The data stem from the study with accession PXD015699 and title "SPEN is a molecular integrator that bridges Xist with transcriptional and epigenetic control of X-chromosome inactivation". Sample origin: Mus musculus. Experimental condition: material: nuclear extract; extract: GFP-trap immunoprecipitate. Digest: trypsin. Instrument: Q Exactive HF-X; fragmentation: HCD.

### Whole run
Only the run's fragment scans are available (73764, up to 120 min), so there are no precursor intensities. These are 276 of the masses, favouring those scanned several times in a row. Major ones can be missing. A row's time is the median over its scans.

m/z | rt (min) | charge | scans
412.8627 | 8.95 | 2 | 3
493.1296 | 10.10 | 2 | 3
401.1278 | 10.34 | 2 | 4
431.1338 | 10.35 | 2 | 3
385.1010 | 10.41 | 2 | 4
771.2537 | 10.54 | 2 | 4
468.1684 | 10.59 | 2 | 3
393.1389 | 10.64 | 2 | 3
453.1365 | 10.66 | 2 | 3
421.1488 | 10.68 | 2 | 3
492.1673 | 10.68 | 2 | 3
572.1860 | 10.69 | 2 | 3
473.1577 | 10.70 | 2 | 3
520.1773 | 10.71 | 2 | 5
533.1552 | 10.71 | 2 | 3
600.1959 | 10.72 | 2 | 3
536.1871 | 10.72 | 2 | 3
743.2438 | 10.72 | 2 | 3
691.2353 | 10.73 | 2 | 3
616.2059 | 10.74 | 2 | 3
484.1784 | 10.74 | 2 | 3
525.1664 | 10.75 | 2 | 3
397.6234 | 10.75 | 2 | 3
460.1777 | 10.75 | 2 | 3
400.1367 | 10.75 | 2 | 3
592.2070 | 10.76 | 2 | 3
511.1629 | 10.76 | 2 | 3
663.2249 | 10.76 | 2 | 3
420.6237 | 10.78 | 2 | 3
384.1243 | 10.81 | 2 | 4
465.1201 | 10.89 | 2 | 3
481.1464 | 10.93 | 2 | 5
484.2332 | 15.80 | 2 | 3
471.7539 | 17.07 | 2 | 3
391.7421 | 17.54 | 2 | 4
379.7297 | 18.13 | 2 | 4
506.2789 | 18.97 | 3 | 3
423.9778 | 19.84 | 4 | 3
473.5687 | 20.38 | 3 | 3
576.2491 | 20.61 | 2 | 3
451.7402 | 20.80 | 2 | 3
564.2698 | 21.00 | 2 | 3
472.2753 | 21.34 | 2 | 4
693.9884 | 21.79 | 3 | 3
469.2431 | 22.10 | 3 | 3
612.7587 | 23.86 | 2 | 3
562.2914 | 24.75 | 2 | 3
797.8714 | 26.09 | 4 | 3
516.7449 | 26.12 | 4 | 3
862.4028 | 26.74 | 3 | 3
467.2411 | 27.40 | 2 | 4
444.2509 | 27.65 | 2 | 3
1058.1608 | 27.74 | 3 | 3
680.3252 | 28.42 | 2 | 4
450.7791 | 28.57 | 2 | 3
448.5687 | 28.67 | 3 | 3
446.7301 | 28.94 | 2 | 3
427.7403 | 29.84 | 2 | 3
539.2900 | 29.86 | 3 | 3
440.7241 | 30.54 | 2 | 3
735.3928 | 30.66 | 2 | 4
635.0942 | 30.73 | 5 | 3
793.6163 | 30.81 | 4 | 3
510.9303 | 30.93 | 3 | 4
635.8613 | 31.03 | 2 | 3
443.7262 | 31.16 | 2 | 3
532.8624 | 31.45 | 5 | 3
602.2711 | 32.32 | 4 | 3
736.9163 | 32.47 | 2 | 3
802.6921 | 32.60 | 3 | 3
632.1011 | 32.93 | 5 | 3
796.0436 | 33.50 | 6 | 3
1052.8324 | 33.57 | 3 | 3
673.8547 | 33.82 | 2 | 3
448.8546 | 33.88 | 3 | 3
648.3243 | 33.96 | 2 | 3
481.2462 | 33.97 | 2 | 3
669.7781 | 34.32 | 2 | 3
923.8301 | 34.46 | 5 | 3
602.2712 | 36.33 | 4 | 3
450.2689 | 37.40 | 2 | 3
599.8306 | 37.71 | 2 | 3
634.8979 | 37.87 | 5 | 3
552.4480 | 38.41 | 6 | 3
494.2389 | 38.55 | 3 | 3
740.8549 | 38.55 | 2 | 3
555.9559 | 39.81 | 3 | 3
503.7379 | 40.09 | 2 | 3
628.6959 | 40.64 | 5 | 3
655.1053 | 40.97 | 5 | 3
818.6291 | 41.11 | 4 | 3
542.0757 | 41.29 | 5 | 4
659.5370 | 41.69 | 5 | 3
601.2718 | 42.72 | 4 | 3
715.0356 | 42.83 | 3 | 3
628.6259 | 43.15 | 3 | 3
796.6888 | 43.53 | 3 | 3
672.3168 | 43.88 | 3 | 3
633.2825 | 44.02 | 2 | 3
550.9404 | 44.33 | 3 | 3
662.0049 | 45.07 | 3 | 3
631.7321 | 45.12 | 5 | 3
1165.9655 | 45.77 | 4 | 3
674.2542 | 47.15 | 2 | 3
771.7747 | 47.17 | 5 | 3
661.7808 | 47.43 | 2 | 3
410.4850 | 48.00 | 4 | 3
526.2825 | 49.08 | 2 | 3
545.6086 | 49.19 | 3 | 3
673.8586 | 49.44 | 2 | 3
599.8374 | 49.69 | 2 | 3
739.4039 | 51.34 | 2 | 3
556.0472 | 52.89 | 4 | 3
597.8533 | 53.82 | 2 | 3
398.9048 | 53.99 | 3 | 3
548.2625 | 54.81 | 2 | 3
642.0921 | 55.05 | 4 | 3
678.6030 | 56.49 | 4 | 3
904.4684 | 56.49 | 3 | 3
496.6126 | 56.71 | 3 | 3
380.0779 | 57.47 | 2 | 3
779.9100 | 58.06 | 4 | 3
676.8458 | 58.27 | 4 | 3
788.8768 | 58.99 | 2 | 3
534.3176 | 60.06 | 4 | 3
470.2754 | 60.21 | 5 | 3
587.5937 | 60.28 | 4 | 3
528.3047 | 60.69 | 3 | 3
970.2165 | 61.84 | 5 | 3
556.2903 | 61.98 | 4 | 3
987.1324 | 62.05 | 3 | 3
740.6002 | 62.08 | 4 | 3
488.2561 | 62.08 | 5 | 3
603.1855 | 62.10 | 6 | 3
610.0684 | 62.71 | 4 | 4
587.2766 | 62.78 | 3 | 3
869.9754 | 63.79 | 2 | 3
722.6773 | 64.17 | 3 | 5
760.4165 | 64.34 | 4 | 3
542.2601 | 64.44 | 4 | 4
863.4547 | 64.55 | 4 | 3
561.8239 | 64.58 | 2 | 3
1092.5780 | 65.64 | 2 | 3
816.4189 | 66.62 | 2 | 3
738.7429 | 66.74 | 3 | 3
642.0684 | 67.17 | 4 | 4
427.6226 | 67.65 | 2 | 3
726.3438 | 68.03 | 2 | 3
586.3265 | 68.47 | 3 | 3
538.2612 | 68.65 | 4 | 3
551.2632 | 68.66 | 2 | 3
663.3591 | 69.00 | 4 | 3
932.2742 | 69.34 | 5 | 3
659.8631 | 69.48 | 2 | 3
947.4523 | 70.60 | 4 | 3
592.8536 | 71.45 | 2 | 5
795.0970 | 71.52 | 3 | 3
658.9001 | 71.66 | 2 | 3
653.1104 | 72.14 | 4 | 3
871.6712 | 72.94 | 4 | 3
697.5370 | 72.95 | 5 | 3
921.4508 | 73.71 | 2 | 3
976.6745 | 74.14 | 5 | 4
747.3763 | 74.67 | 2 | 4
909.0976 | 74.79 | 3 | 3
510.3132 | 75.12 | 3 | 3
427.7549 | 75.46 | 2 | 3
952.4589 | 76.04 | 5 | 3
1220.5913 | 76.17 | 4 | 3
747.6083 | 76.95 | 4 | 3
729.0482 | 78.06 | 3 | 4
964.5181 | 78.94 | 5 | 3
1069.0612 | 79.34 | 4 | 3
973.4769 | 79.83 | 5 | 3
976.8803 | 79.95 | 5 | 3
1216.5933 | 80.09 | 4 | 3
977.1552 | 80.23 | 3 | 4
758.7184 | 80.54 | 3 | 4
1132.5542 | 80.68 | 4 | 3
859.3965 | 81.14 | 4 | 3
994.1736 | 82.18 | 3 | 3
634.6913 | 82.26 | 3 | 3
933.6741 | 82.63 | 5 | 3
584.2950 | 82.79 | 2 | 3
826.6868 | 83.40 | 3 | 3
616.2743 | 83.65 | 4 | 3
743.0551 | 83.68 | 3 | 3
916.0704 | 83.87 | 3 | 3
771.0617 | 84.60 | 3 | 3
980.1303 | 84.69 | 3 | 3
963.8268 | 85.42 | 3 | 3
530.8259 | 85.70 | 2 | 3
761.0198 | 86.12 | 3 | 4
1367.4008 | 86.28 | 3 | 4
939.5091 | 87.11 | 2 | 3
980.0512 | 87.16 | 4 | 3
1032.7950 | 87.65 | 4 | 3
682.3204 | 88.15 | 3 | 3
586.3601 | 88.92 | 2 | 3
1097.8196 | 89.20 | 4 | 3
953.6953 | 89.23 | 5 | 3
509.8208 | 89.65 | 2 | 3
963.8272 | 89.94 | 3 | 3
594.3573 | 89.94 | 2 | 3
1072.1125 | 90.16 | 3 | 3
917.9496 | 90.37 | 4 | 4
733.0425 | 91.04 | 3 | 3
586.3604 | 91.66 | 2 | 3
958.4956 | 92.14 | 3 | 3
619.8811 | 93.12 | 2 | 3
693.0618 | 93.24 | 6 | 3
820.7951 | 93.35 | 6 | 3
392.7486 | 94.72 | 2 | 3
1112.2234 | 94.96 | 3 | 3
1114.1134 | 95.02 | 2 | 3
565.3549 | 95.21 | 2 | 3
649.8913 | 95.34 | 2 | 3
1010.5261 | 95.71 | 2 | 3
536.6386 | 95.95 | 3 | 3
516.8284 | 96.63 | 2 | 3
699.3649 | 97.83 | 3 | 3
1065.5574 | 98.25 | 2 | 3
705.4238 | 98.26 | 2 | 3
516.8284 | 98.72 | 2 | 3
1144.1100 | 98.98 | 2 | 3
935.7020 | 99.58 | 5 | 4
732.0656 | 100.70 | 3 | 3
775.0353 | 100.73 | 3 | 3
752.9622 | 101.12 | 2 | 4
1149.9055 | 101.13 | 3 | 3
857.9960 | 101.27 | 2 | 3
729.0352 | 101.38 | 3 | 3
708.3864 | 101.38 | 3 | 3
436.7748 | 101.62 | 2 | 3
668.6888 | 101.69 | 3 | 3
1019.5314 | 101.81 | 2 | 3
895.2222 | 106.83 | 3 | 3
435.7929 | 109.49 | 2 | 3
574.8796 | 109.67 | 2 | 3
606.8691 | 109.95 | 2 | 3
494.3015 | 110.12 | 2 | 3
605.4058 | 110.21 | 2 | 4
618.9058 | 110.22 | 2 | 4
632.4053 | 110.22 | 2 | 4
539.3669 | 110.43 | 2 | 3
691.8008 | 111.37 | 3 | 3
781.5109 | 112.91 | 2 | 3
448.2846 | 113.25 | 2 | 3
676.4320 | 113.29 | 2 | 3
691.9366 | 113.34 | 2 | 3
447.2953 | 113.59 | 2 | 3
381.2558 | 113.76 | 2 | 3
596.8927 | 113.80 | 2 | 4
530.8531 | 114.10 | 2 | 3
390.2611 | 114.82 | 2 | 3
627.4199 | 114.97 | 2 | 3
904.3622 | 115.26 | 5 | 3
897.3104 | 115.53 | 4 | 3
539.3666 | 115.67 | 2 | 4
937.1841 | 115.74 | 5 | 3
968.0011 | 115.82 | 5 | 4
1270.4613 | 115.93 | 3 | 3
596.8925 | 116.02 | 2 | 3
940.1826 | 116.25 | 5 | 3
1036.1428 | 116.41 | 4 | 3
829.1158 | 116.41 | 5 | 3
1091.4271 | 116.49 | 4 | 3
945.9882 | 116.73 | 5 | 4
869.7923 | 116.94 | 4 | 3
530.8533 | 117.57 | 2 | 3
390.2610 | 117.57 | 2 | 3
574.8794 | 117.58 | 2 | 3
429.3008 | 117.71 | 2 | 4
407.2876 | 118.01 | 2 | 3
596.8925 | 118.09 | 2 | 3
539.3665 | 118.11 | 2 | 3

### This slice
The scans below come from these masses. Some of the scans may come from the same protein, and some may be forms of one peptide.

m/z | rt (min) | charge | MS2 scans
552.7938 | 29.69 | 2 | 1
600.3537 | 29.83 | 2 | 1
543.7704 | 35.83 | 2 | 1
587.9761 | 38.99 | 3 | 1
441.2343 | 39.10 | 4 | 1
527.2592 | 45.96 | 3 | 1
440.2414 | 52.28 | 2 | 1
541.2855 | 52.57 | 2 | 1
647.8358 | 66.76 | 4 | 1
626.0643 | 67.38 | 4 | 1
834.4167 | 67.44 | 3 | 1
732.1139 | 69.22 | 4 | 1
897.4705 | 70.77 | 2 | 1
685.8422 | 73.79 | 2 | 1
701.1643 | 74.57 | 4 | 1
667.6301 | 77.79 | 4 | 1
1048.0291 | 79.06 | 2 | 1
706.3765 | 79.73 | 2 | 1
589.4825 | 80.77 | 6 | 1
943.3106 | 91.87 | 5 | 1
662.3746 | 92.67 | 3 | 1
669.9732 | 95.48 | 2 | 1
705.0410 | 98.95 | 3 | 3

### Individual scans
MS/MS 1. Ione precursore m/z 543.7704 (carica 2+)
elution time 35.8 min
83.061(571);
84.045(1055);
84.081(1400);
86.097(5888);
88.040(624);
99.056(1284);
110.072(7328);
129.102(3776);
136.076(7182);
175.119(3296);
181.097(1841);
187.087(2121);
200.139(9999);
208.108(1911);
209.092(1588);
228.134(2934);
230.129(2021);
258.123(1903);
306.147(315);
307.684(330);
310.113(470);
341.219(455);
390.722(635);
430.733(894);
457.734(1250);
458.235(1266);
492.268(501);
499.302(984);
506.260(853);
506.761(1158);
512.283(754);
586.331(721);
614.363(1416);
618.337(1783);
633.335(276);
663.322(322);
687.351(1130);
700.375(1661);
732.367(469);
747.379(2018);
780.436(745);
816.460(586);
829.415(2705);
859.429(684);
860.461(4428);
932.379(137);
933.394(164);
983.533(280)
Fragment annotation: 84.045 -> Imm-E-H2O, 86.097 -> Imm-L/I, 175.119 -> y1, 230.129 -> a2, 258.123 -> b2, 499.302 -> y4, 586.331 -> y5, 700.375 -> y6, 829.415 -> y7
Best match: AWENSPNLR
Probability: 99%
Protein: Protein PRRC2C (Prrc2c, Q3TLH4)
Apparently also in the isolation window: NIIEWREK/2 at m/z 544.30, with 228.134 -> b2, 341.219 -> b3, 618.337 -> y4, 747.379 -> y5, 860.461 -> y6

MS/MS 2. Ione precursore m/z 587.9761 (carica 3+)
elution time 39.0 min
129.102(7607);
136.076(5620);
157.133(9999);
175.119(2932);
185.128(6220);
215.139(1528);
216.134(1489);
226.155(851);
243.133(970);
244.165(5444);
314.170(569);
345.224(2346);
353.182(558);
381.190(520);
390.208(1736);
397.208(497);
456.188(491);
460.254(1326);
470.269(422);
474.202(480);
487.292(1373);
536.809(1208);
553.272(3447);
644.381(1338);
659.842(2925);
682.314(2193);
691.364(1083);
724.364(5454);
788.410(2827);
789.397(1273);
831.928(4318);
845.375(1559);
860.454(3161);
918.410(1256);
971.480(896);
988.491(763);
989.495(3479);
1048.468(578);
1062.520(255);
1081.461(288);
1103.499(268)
Fragment annotation: 175.119 -> y1, 345.224 -> y3, 460.254 -> y4, 536.809 -> y9²⁺, 659.842 -> y11²⁺, 724.364 -> y12²⁺, 788.410 -> y13²⁺, 831.928 -> y14²⁺
Best match: VSKEMDRETLIDVAR
Probability: 99%
Protein: T-complex protein 1 subunit zeta (Cct6a, P80317)

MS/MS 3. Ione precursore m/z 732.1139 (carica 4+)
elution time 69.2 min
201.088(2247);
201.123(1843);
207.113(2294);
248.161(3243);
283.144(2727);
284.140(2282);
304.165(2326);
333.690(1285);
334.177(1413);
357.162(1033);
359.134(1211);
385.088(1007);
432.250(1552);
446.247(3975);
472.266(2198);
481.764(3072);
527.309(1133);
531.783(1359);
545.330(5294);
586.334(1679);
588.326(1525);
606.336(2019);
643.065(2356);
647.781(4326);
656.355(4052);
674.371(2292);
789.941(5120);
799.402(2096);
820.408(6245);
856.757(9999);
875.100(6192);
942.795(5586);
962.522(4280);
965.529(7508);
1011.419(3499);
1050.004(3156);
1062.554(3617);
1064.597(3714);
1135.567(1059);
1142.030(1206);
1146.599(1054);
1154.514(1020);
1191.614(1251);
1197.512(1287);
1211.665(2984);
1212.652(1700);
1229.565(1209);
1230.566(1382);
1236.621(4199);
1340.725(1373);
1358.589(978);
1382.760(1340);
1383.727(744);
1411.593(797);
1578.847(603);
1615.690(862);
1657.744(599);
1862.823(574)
Fragment annotation: 248.161 -> y2, 304.165 -> b3, 545.330 -> y5, 606.336 -> y10²⁺, 656.355 -> y6-H2O, 674.371 -> y6, 799.402 -> y13²⁺, 820.408 -> y21³⁺, 942.795 -> y24³⁺, 965.529 -> y8, 1064.597 -> y9, 1211.665 -> y10, 1230.566 -> b21-H2O²⁺
Best match: VGFYGTRFGDLDEQEFVYKEPSITK
Probability: 90%
Protein: Dedicator of cytokinesis protein 6 (Dock6, Q8VDR9)

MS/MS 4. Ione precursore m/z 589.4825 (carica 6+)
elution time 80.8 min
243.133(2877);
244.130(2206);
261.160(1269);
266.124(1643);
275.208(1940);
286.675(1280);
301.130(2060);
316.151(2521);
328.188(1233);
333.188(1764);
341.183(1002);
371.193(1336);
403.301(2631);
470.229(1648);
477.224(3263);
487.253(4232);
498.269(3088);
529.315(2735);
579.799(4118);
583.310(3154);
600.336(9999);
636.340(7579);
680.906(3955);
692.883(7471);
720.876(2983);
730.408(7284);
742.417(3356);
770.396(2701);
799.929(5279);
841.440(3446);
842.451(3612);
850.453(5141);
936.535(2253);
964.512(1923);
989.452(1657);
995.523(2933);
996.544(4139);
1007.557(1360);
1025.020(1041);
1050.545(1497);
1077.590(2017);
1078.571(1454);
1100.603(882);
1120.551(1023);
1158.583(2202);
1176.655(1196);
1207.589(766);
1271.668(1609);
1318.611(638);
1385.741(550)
Fragment annotation: no ion series assigned
Best match: unidentified

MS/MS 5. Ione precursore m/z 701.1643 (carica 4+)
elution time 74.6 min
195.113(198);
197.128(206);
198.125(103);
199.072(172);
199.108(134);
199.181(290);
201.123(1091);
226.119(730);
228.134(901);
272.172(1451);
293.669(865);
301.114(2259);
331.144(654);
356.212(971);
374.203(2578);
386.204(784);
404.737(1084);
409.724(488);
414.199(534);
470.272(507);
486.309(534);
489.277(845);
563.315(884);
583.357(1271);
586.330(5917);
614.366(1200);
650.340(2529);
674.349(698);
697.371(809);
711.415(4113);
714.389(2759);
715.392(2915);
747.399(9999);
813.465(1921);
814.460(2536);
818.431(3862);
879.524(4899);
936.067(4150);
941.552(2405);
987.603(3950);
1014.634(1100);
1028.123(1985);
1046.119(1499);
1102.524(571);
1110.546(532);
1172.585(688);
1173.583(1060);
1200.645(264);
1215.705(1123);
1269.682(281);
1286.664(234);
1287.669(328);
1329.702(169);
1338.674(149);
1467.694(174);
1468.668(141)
Fragment annotation: 198.125 -> internal QP-CO, 201.123 -> internal SL, 226.119 -> internal QP, 356.212 -> b6²⁺, 374.203 -> y7²⁺, 404.737 -> b7²⁺, 409.724 -> y8²⁺, 470.272 -> b4, 563.315 -> y5, 583.357 -> b5, 711.415 -> b6, 747.399 -> y7, 818.431 -> y8, 879.524 -> b15²⁺, 936.067 -> b16²⁺, 1028.123 -> b18²⁺, 1046.119 -> y19²⁺
Best match: LREALQPLLTQRLPQLLAPSSTSLR
Probability: 90%
Protein: Dedicator of cytokinesis protein 6 (Dock6, Q8VDR9)

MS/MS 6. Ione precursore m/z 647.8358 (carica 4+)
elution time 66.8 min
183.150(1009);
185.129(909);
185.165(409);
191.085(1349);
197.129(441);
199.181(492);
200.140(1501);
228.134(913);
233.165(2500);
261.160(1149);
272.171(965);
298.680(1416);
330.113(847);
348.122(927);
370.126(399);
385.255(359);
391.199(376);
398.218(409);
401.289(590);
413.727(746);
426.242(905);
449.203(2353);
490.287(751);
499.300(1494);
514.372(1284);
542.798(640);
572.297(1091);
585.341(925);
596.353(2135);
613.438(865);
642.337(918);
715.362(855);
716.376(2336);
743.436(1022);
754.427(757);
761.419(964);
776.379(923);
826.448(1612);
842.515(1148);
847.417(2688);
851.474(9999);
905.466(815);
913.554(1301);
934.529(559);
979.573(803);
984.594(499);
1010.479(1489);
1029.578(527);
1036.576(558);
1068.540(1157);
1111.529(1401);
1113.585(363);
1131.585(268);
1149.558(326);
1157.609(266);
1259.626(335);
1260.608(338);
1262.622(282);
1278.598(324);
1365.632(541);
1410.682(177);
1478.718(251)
Fragment annotation: 191.085 -> a2, 228.134 -> internal IGG, 298.680 -> y6²⁺, 330.113 -> b3-H2O, 348.122 -> b3, 426.242 -> y9²⁺, 490.287 -> y10²⁺, 499.300 -> y5, 596.353 -> y6, 754.427 -> y8, 761.419 -> y16²⁺, 826.448 -> y17-NH3²⁺, 851.474 -> y9, 934.529 -> y19²⁺, 979.573 -> y10
Best match: MSEMELKAFGSGIDIKPGTPPIGGR
Probability: 90%
Protein: Protein PRRC2C (Prrc2c, Q3TLH4)
Apparently also in the isolation window: ATQTLQANEAANDVLILR/3 at m/z 647.69, with 401.289 -> y3, 514.372 -> y4, 613.438 -> y5, 842.515 -> y7, 913.554 -> y8

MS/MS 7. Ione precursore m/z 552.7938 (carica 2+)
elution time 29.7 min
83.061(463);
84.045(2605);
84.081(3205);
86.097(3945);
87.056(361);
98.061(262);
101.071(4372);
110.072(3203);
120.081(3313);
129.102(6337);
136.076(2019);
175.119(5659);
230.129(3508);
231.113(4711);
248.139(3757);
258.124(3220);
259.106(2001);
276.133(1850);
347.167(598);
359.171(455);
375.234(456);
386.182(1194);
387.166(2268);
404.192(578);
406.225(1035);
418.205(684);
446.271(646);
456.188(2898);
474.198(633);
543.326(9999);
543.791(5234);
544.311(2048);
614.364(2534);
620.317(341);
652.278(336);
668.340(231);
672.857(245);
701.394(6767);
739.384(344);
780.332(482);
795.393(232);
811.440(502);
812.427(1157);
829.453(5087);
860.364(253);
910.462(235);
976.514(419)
Fragment annotation: 84.045 -> Imm-Q-NH3, 101.071 -> a1, 120.081 -> Imm-F, 175.119 -> y1, 248.139 -> a2, 258.124 -> b2-H2O, 259.106 -> b2-NH3, 276.133 -> b2, 375.234 -> y3, 386.182 -> b3-H2O, 387.166 -> b3-NH3, 404.192 -> b3, 406.225 -> y8-H2O²⁺, 446.271 -> y4, 474.198 -> b4-NH3, 543.326 -> y5, 543.791 -> precursor-H2O²⁺, 614.364 -> y6, 701.394 -> y7, 811.440 -> y8-H2O, 812.427 -> y8-NH3, 829.453 -> y8, 976.514 -> y9
Best match: QFQSAPATVR
Probability: 99%
Protein: Protein PRRC2C (Prrc2c, Q3TLH4)

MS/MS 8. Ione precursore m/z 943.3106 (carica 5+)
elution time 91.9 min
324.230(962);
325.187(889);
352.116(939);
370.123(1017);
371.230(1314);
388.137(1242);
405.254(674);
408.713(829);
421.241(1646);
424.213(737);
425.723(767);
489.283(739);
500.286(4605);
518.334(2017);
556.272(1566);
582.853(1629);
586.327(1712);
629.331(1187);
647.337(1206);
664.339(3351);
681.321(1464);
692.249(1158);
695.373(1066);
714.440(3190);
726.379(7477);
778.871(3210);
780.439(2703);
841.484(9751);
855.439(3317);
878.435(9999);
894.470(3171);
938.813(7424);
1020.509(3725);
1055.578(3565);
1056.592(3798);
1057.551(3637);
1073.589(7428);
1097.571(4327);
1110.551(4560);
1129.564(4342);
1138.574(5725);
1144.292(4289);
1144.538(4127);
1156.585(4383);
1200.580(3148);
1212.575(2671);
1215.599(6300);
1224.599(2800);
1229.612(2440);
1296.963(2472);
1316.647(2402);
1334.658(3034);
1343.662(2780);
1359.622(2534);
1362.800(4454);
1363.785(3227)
Fragment annotation: no ion series assigned
Best match: no reliable match

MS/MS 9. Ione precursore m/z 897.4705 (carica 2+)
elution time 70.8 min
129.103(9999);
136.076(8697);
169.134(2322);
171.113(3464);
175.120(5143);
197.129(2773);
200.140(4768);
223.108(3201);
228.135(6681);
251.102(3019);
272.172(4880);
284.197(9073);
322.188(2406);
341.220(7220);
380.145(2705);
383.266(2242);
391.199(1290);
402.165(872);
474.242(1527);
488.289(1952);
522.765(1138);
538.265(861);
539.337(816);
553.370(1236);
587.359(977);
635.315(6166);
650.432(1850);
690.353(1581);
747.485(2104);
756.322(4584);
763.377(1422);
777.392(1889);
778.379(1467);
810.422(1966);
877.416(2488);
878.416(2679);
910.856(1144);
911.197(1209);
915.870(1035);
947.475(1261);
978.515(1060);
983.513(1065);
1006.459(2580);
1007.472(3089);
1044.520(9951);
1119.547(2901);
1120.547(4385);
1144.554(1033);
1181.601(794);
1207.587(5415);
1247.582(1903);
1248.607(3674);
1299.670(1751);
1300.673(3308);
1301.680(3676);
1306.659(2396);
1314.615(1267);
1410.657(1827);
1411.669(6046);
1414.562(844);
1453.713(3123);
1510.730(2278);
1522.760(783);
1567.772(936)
Fragment annotation: 136.076 -> Imm-Y, 175.120 -> y1, 200.140 -> a2, 228.135 -> b2, 341.220 -> b3, 474.242 -> y8²⁺, 488.289 -> b4, 522.765 -> y9²⁺, 587.359 -> b5, 810.422 -> y7, 947.475 -> y8, 1044.520 -> y9, 1207.587 -> y10, 1306.659 -> y11, 1453.713 -> y12
Best match: NLLFVYPHSLNFSSR
Probability: 99%
Protein: Dedicator of cytokinesis protein 6 (Dock6, Q8VDR9)

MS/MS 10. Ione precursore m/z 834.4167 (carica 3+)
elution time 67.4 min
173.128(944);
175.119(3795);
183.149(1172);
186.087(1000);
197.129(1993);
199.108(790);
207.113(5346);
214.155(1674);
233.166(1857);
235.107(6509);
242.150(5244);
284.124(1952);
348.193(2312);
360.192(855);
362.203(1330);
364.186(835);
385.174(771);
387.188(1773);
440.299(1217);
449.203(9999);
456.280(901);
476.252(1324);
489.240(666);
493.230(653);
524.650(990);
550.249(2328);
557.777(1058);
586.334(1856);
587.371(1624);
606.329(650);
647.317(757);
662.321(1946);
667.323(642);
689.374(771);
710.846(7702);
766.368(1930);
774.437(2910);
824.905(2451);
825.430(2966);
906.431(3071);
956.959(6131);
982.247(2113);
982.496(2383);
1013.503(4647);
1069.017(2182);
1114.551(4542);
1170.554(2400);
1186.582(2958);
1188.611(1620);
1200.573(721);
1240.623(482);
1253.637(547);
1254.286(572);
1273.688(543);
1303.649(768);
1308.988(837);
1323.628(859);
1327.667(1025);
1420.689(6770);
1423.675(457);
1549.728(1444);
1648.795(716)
Fragment annotation: 175.119 -> y1, 207.113 -> a2, 214.155 -> internal IQ-CO, 235.107 -> b2, 242.150 -> internal IQ, 348.193 -> b3, 364.186 -> internal TYV, 456.280 -> internal IQIT, 476.252 -> b4, 493.230 -> internal TYVE, 662.321 -> y10²⁺, 710.846 -> y11²⁺, 766.368 -> y12-H2O²⁺, 824.905 -> y13²⁺, 906.431 -> y14²⁺, 956.959 -> y15²⁺, 1013.503 -> y16²⁺, 1069.017 -> y17-NH3²⁺, 1186.582 -> y9, 1323.628 -> y10, 1420.689 -> y11, 1549.728 -> y12, 1648.795 -> y13
Best match: AYIQITYVEPHFDTYELKDR
Probability: 99%
Protein: Dedicator of cytokinesis protein 6 (Dock6, Q8VDR9)

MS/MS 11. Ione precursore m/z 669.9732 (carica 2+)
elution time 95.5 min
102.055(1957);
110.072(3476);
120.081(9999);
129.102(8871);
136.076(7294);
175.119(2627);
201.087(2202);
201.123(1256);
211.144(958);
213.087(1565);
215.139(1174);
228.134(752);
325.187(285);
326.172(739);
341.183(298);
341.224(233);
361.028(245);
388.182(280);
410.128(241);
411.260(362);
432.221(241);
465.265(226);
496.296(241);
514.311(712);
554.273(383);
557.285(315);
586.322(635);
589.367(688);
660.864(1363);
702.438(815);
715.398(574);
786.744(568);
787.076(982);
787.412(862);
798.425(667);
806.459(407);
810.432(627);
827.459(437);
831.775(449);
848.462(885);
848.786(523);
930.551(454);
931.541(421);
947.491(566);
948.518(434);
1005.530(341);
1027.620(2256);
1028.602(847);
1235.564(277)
Fragment annotation: no ion series assigned
Best match: unidentified

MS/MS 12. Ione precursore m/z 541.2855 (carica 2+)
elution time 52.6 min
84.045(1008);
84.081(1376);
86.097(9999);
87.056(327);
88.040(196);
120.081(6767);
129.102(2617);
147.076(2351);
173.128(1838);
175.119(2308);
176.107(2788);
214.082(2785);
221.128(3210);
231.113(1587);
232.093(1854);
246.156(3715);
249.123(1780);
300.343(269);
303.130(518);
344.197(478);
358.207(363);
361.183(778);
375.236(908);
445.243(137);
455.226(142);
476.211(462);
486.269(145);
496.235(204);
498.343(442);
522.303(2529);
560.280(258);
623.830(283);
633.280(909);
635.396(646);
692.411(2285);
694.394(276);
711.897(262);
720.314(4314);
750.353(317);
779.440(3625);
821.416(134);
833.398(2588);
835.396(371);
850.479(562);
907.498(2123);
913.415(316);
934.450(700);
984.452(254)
Fragment annotation: 86.097 -> Imm-L/I, 120.081 -> Imm-F, 147.076 -> a2, 175.119 -> y1, 214.082 -> b3-H2O, 232.093 -> b3, 303.130 -> b4, 358.207 -> y3-NH3, 375.236 -> y3, 445.243 -> y9-H2O²⁺, 522.303 -> y4, 692.411 -> y6, 779.440 -> y7, 850.479 -> y8, 907.498 -> y9
Best match: SSGASGIFSLR
Probability: 99%
Protein: Dedicator of cytokinesis protein 6 (Dock6, Q8VDR9)

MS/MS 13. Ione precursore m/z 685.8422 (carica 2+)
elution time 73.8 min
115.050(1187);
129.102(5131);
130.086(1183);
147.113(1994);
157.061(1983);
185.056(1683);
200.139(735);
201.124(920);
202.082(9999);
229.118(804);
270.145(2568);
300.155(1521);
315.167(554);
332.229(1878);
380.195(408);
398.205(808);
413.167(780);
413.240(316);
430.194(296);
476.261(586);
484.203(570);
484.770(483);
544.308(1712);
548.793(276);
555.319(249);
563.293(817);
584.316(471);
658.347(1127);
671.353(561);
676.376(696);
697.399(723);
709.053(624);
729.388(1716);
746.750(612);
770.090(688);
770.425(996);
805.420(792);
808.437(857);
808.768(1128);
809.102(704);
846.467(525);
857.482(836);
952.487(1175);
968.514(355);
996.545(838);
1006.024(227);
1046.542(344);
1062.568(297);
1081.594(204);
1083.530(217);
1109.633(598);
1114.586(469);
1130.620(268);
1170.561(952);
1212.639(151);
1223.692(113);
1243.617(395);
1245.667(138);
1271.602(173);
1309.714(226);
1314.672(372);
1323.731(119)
Fragment annotation: 201.124 -> b2, 270.145 -> b3-H2O, 476.261 -> y4, 563.293 -> y5, 676.376 -> y6, 805.420 -> y7, 952.487 -> y8, 1083.530 -> y9, 1170.561 -> y10, 1271.602 -> y11
Best match: VTSMFELSGPFR
Probability: 90%
Protein: Dedicator of cytokinesis protein 6 (Dock6, Q8VDR9)

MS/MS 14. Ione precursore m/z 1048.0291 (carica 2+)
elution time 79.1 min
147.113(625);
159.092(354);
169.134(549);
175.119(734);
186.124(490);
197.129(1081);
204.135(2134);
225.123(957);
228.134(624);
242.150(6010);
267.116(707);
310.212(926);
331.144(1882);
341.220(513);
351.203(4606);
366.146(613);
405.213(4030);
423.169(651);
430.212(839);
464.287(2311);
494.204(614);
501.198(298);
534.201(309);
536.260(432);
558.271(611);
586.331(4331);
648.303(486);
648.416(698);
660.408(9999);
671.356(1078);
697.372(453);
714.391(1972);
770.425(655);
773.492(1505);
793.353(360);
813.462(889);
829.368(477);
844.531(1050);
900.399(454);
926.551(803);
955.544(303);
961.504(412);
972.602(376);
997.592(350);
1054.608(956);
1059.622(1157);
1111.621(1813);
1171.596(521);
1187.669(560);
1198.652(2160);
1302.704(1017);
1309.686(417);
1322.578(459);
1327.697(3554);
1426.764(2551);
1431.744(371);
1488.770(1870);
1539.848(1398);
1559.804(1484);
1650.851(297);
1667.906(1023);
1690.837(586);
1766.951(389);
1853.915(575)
Fragment annotation: 147.113 -> y1, 169.134 -> internal PV-CO, 186.124 -> y2-H2O, 197.129 -> internal PV, 204.135 -> y2, 225.123 -> b2-NH3, 242.150 -> b2, 310.212 -> internal LPV, 351.203 -> y3, 366.146 -> internal YMA, 405.213 -> b3, 423.169 -> internal QYM, 464.287 -> y4, 494.204 -> internal QYMA, 536.260 -> b4, 660.408 -> y6, 773.492 -> y7, 793.353 -> b7, 844.531 -> y8, 1059.622 -> y10, 1187.669 -> y11, 1302.704 -> y12, 1322.578 -> b12, 1431.744 -> y13, 1488.770 -> y14, 1559.804 -> y15, 1690.837 -> y16, 1853.915 -> y17
Best match: IQYMAGEDQSQALPVIFGK
Probability: 99%
Protein: Dedicator of cytokinesis protein 6 (Dock6, Q8VDR9)

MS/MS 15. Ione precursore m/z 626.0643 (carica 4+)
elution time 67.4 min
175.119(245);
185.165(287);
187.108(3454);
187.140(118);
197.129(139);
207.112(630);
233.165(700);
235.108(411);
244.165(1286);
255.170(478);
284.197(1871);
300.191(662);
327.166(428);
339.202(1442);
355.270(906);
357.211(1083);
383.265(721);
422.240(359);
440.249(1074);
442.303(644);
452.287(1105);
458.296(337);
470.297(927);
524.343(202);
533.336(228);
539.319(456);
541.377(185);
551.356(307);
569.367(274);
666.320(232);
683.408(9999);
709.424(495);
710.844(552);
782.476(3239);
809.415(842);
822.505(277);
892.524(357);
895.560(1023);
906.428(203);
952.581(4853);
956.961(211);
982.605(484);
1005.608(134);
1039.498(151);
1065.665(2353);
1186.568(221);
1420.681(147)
The same neutral mass as scan 10, at another charge and at about the same time. Recurring here: scan 10's b2, y1, y9, y11, y11²⁺, y14²⁺ and y15²⁺.
Fragment annotation: 175.119 -> y1, 207.112 -> a2, 235.108 -> b2, 710.844 -> y11²⁺, 906.428 -> y14²⁺, 956.961 -> y15²⁺, 1039.498 -> y8, 1186.568 -> y9, 1420.681 -> y11
Best match: AYIQITYVEPHFDTYELKDR
Probability: 90%
Protein: Dedicator of cytokinesis protein 6 (Dock6, Q8VDR9)
Apparently also in the isolation window: SVLGLVPQTLPK/2 at m/z 626.39, with 187.108 -> b2, 244.165 -> y2, 300.191 -> b3, 357.211 -> b4, 458.296 -> y4, 470.297 -> b5, 569.367 -> b6, 683.408 -> y6, 782.476 -> y7, 895.560 -> y8, 952.581 -> y9, 1065.665 -> y10

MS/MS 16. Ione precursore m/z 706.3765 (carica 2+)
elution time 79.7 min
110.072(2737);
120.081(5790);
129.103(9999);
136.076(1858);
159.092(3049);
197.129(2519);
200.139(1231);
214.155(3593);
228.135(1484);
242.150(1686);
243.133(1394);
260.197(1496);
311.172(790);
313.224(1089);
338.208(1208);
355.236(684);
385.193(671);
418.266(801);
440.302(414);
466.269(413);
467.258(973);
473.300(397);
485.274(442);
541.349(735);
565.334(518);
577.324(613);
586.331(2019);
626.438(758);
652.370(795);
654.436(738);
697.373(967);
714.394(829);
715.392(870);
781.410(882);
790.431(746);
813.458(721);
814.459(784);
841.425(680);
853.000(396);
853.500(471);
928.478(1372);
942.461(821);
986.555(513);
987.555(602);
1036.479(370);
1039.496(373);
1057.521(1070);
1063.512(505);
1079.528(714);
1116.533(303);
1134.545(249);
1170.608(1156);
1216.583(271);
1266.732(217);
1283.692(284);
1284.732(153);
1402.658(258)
Fragment annotation: 120.081 -> Imm-F, 214.155 -> a2, 242.150 -> b2, 260.197 -> y2, 313.224 -> y3-H2O, 338.208 -> b3-NH3, 355.236 -> b3, 418.266 -> y4, 466.269 -> b4-H2O, 565.334 -> y5, 652.370 -> y6, 697.373 -> precursor-H2O²⁺, 781.410 -> y7, 928.478 -> y8, 1057.521 -> y9, 1063.512 -> b9-H2O, 1134.545 -> b10-H2O, 1170.608 -> y10, 1283.692 -> y11
Best match: QLLEFESFSAKL
Probability: 99%
Protein: Peroxisomal 2,4-dienoyl-CoA reductase [(3E)-enoyl-CoA-producing] (Decr2, Q9WV68)
Apparently also in the isolation window: IGGIGTVPVGRVETGVLKPGMVVTFAPVNVTTEVK/5 at m/z 705.20, with 228.135 -> b3, 577.324 -> y5, 790.431 -> y7, 986.555 -> y9

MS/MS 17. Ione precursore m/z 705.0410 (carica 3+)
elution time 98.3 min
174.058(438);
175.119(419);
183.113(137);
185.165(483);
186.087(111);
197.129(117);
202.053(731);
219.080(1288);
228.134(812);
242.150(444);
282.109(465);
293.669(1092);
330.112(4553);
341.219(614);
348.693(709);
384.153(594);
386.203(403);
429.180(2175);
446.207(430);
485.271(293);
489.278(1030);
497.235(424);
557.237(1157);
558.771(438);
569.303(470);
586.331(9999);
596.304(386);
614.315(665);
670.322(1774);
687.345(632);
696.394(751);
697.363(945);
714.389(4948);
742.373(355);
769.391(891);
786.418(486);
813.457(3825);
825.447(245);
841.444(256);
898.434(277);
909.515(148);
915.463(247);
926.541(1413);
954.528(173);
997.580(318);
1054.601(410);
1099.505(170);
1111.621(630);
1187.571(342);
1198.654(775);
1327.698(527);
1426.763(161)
Fragment annotation: no ion series assigned
Best match: no confident match

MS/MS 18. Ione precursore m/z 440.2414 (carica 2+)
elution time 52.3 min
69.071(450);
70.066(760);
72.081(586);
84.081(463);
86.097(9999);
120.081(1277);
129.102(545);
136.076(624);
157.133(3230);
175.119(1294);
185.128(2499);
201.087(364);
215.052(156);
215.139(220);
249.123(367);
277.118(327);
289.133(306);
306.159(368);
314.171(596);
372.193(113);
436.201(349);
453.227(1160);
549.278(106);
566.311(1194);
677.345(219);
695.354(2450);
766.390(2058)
Fragment annotation: 86.097 -> Imm-L/I, 120.081 -> Imm-F, 157.133 -> a2, 175.119 -> y1, 185.128 -> b2, 201.087 -> internal AE, 289.133 -> y2-NH3, 306.159 -> y2, 314.171 -> b3, 436.201 -> y3-NH3, 453.227 -> y3, 566.311 -> y4, 677.345 -> y5-H2O, 695.354 -> y5, 766.390 -> y6
Best match: IAEIFMR
Probability: 99%
Protein: Peroxisomal 2,4-dienoyl-CoA reductase [(3E)-enoyl-CoA-producing] (Decr2, Q9WV68)

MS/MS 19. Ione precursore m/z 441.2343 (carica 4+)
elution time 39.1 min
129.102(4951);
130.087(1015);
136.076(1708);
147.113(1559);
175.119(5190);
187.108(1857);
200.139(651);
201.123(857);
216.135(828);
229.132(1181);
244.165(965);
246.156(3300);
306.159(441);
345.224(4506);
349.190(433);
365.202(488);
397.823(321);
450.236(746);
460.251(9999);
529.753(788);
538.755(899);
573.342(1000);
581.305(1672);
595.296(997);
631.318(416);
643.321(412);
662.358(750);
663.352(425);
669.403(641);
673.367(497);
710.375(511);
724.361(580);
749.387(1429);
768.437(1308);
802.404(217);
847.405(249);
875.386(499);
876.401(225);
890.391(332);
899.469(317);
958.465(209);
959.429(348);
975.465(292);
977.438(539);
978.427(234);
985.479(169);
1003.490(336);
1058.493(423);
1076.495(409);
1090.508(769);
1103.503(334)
The same neutral mass as scan 2, at another charge and at about the same time. Recurring here: scan 2's y1, y3, y4 and y12²⁺.
Fragment annotation: 175.119 -> y1, 187.108 -> b2, 216.135 -> internal SK, 229.132 -> y2-NH3, 246.156 -> y2, 345.224 -> y3, 460.251 -> y4, 529.753 -> b9-H2O²⁺, 538.755 -> b9²⁺, 573.342 -> y5, 595.296 -> b10²⁺, 643.321 -> b11-NH3²⁺, 724.361 -> y12²⁺, 975.465 -> b8, 1058.493 -> b9-H2O, 1076.495 -> b9
Best match: VSKEMDRETLIDVAR
Probability: 99%
Protein: T-complex protein 1 subunit zeta (Cct6a, P80317)

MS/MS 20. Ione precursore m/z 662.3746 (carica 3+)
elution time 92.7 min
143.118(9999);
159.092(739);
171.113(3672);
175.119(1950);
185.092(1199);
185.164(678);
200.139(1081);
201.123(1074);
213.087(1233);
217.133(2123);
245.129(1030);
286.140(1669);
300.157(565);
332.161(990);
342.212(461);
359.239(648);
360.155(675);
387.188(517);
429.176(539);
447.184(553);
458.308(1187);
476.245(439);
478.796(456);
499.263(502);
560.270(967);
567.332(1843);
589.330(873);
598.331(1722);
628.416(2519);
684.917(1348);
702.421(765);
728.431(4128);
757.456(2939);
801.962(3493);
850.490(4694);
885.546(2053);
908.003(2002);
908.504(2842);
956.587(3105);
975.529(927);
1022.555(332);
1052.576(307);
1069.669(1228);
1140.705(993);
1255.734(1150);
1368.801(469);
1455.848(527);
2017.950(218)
Fragment annotation: 143.118 -> a2, 171.113 -> b2, 175.119 -> y1, 185.092 -> internal DP-CO, 200.139 -> internal AK, 201.123 -> internal SL, 213.087 -> internal DP, 217.133 -> internal PF-CO, 245.129 -> internal PF, 286.140 -> b3, 300.157 -> internal LDA, 332.161 -> internal PFS, 342.212 -> y3-NH3, 359.239 -> y3, 360.155 -> internal DPF, 387.188 -> internal SLDA, 447.184 -> internal DPFS, 458.308 -> y4, 478.796 -> y9²⁺, 560.270 -> internal PFSLD, 567.332 -> y16³⁺, 628.416 -> y6, 684.917 -> y13²⁺, 728.431 -> y14²⁺, 757.456 -> y7, 801.962 -> y15²⁺, 850.490 -> y16²⁺, 885.546 -> y8, 908.003 -> y17²⁺, 908.504 -> y17²⁺ isotope, 956.587 -> y9, 1069.669 -> y10, 1140.705 -> y11, 1255.734 -> y12, 1455.848 -> y14
Best match: GIDPFSLDALAKEGIVALR
Probability: 99%
Protein: T-complex protein 1 subunit zeta (Cct6a, P80317)

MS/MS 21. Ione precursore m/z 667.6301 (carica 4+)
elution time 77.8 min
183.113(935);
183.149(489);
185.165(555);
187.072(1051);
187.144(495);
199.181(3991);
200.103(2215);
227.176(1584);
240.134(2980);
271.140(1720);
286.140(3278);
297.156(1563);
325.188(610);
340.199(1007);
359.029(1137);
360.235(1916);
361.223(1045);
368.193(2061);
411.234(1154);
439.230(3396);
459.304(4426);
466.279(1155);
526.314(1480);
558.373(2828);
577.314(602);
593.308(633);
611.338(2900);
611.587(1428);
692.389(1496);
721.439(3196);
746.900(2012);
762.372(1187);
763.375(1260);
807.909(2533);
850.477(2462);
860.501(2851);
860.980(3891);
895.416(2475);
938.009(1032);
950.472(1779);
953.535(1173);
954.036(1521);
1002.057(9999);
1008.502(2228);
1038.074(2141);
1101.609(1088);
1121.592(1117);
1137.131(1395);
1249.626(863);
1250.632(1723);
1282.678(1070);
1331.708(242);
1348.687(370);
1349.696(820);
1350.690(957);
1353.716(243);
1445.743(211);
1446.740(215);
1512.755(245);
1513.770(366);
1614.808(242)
Fragment annotation: 199.181 -> a2, 200.103 -> internal AAG, 227.176 -> b2, 240.134 -> internal PAA, 271.140 -> internal AAGA, 286.140 -> internal GVE, 297.156 -> internal PAAG, 360.235 -> y3, 361.223 -> y6²⁺, 368.193 -> internal PAAGA, 439.230 -> internal PAAGAA, 459.304 -> y4, 466.279 -> y8-H2O²⁺, 558.373 -> y5, 721.439 -> y6, 850.477 -> y7, 860.501 -> y15²⁺, 953.535 -> y17²⁺, 954.036 -> y17²⁺ isotope, 1002.057 -> y18²⁺, 1101.609 -> y21²⁺, 1137.131 -> y22²⁺
Best match: LLPAAGAAPGEPYRLLAGVEYVVGRK
Probability: 90%
Protein: Nibrin (Nbn, Q9R207)

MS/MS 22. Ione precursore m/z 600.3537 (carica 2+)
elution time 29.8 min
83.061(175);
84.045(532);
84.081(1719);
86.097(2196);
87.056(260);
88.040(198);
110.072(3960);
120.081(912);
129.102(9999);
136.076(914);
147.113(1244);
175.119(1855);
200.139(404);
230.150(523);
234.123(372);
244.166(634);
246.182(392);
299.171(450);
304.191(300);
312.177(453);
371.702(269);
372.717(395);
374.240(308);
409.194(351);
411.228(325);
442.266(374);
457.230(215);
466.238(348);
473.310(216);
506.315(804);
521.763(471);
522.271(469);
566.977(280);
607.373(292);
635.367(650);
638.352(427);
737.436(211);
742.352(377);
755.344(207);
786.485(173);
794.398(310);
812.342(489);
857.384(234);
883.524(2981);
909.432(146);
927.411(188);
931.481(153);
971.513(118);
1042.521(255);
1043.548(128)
Fragment annotation: 84.045 -> Imm-E-H2O, 84.081 -> Imm-K-NH3, 86.097 -> Imm-L/I, 129.102 -> y1-H2O, 147.113 -> y1, 246.182 -> y2, 299.171 -> b3-H2O, 374.240 -> y3, 411.228 -> internal PELA, 442.266 -> y8²⁺, 473.310 -> y4, 506.315 -> y9²⁺, 638.352 -> b6-H2O, 883.524 -> y8
Best match: STKPELAVQVK
Probability: 99%
Protein: Nibrin (Nbn, Q9R207)

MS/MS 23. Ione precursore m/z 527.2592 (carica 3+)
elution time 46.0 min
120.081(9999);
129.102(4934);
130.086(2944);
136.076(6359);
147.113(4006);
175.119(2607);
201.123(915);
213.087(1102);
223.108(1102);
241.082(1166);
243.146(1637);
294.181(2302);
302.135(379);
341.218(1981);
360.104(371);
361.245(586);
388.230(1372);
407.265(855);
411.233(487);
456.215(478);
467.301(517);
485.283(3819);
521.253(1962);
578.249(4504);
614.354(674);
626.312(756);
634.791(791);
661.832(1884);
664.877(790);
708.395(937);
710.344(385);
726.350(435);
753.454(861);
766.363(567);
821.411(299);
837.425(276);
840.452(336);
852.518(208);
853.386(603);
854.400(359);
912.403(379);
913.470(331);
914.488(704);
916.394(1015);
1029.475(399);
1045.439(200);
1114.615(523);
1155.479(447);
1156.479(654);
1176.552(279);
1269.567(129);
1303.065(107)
Fragment annotation: 120.081 -> Imm-F, 129.102 -> y1-H2O, 130.086 -> y1-NH3, 147.113 -> y1, 201.123 -> internal LS, 241.082 -> b2-NH3, 294.181 -> y2, 360.104 -> internal DED, 407.265 -> y3, 456.215 -> b8-H2O²⁺, 521.253 -> precursor-H2O³⁺, 578.249 -> b10-H2O²⁺, 626.312 -> y10²⁺, 634.791 -> b11-H2O²⁺, 661.832 -> y11²⁺, 710.344 -> b6-NH3, 726.350 -> y12²⁺, 766.363 -> y6, 853.386 -> y7, 912.403 -> b8-NH3, 1155.479 -> b10-H2O, 1156.479 -> b10-NH3, 1269.567 -> b11-NH3
Best match: QEAERLSDEDLFK
Probability: 99%
Protein: Dedicator of cytokinesis protein 6 (Dock6, Q8VDR9)

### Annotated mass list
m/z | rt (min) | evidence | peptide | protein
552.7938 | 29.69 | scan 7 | QFQSAPATVR | Prrc2c
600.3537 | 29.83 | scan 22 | STKPELAVQVK | Nbn
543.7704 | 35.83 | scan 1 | AWENSPNLR | Prrc2c
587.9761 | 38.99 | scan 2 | VSKEMDRETLIDVAR | Cct6a
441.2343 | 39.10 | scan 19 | VSKEMDRETLIDVAR | Cct6a
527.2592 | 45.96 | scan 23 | QEAERLSDEDLFK | Dock6
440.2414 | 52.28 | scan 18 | IAEIFMR | Decr2
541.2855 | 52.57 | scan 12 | SSGASGIFSLR | Dock6
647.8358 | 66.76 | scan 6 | MSEMELKAFGSGIDIKPGTPPIGGR | Prrc2c
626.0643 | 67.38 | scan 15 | AYIQITYVEPHFDTYELKDR | Dock6
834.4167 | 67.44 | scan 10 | AYIQITYVEPHFDTYELKDR | Dock6
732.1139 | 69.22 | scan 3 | VGFYGTRFGDLDEQEFVYKEPSITK | Dock6
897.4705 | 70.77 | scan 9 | NLLFVYPHSLNFSSR | Dock6
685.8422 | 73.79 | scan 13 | VTSMFELSGPFR | Dock6
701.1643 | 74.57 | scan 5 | LREALQPLLTQRLPQLLAPSSTSLR | Dock6
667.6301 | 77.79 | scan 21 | LLPAAGAAPGEPYRLLAGVEYVVGRK | Nbn
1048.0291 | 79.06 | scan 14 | IQYMAGEDQSQALPVIFGK | Dock6
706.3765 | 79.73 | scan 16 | QLLEFESFSAKL | Decr2
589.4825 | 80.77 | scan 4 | unlabelled | -
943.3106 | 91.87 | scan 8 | unlabelled | -
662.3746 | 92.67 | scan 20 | GIDPFSLDALAKEGIVALR | Cct6a
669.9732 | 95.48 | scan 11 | unlabelled | -
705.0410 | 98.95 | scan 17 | unlabelled | -

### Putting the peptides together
- Scans 1, 6 and 7: 3 peptides of Protein PRRC2C (Prrc2c, Q3TLH4). These scans cover residues 2208-2216, 2607-2631 and 2662-2671 of its 2846 residues.
- Scans 2, 19 and 20: 2 peptides of T-complex protein 1 subunit zeta (Cct6a, P80317). These scans cover residues 139-153 and 296-314 of its 531 residues.
- Scans 3, 5, 9, 10, 12, 13, 14, 15 and 23: 8 peptides of Dedicator of cytokinesis protein 6 (Dock6, Q8VDR9). These scans cover residues 185-195, 460-472, 547-561, 572-590, 1126-1137, 1787-1811, 1851-1870 and 2043-2067 of its 2080 residues.
- Scans 16 and 18: 2 peptides of Peroxisomal 2,4-dienoyl-CoA reductase [(3E)-enoyl-CoA-producing] (Decr2, Q9WV68). These scans cover residues 44-50 and 281-292 of its 292 residues.
- Scans 21 and 22: 2 peptides of Nibrin (Nbn, Q9R207). These scans cover residues 4-29 and 567-577 of its 751 residues.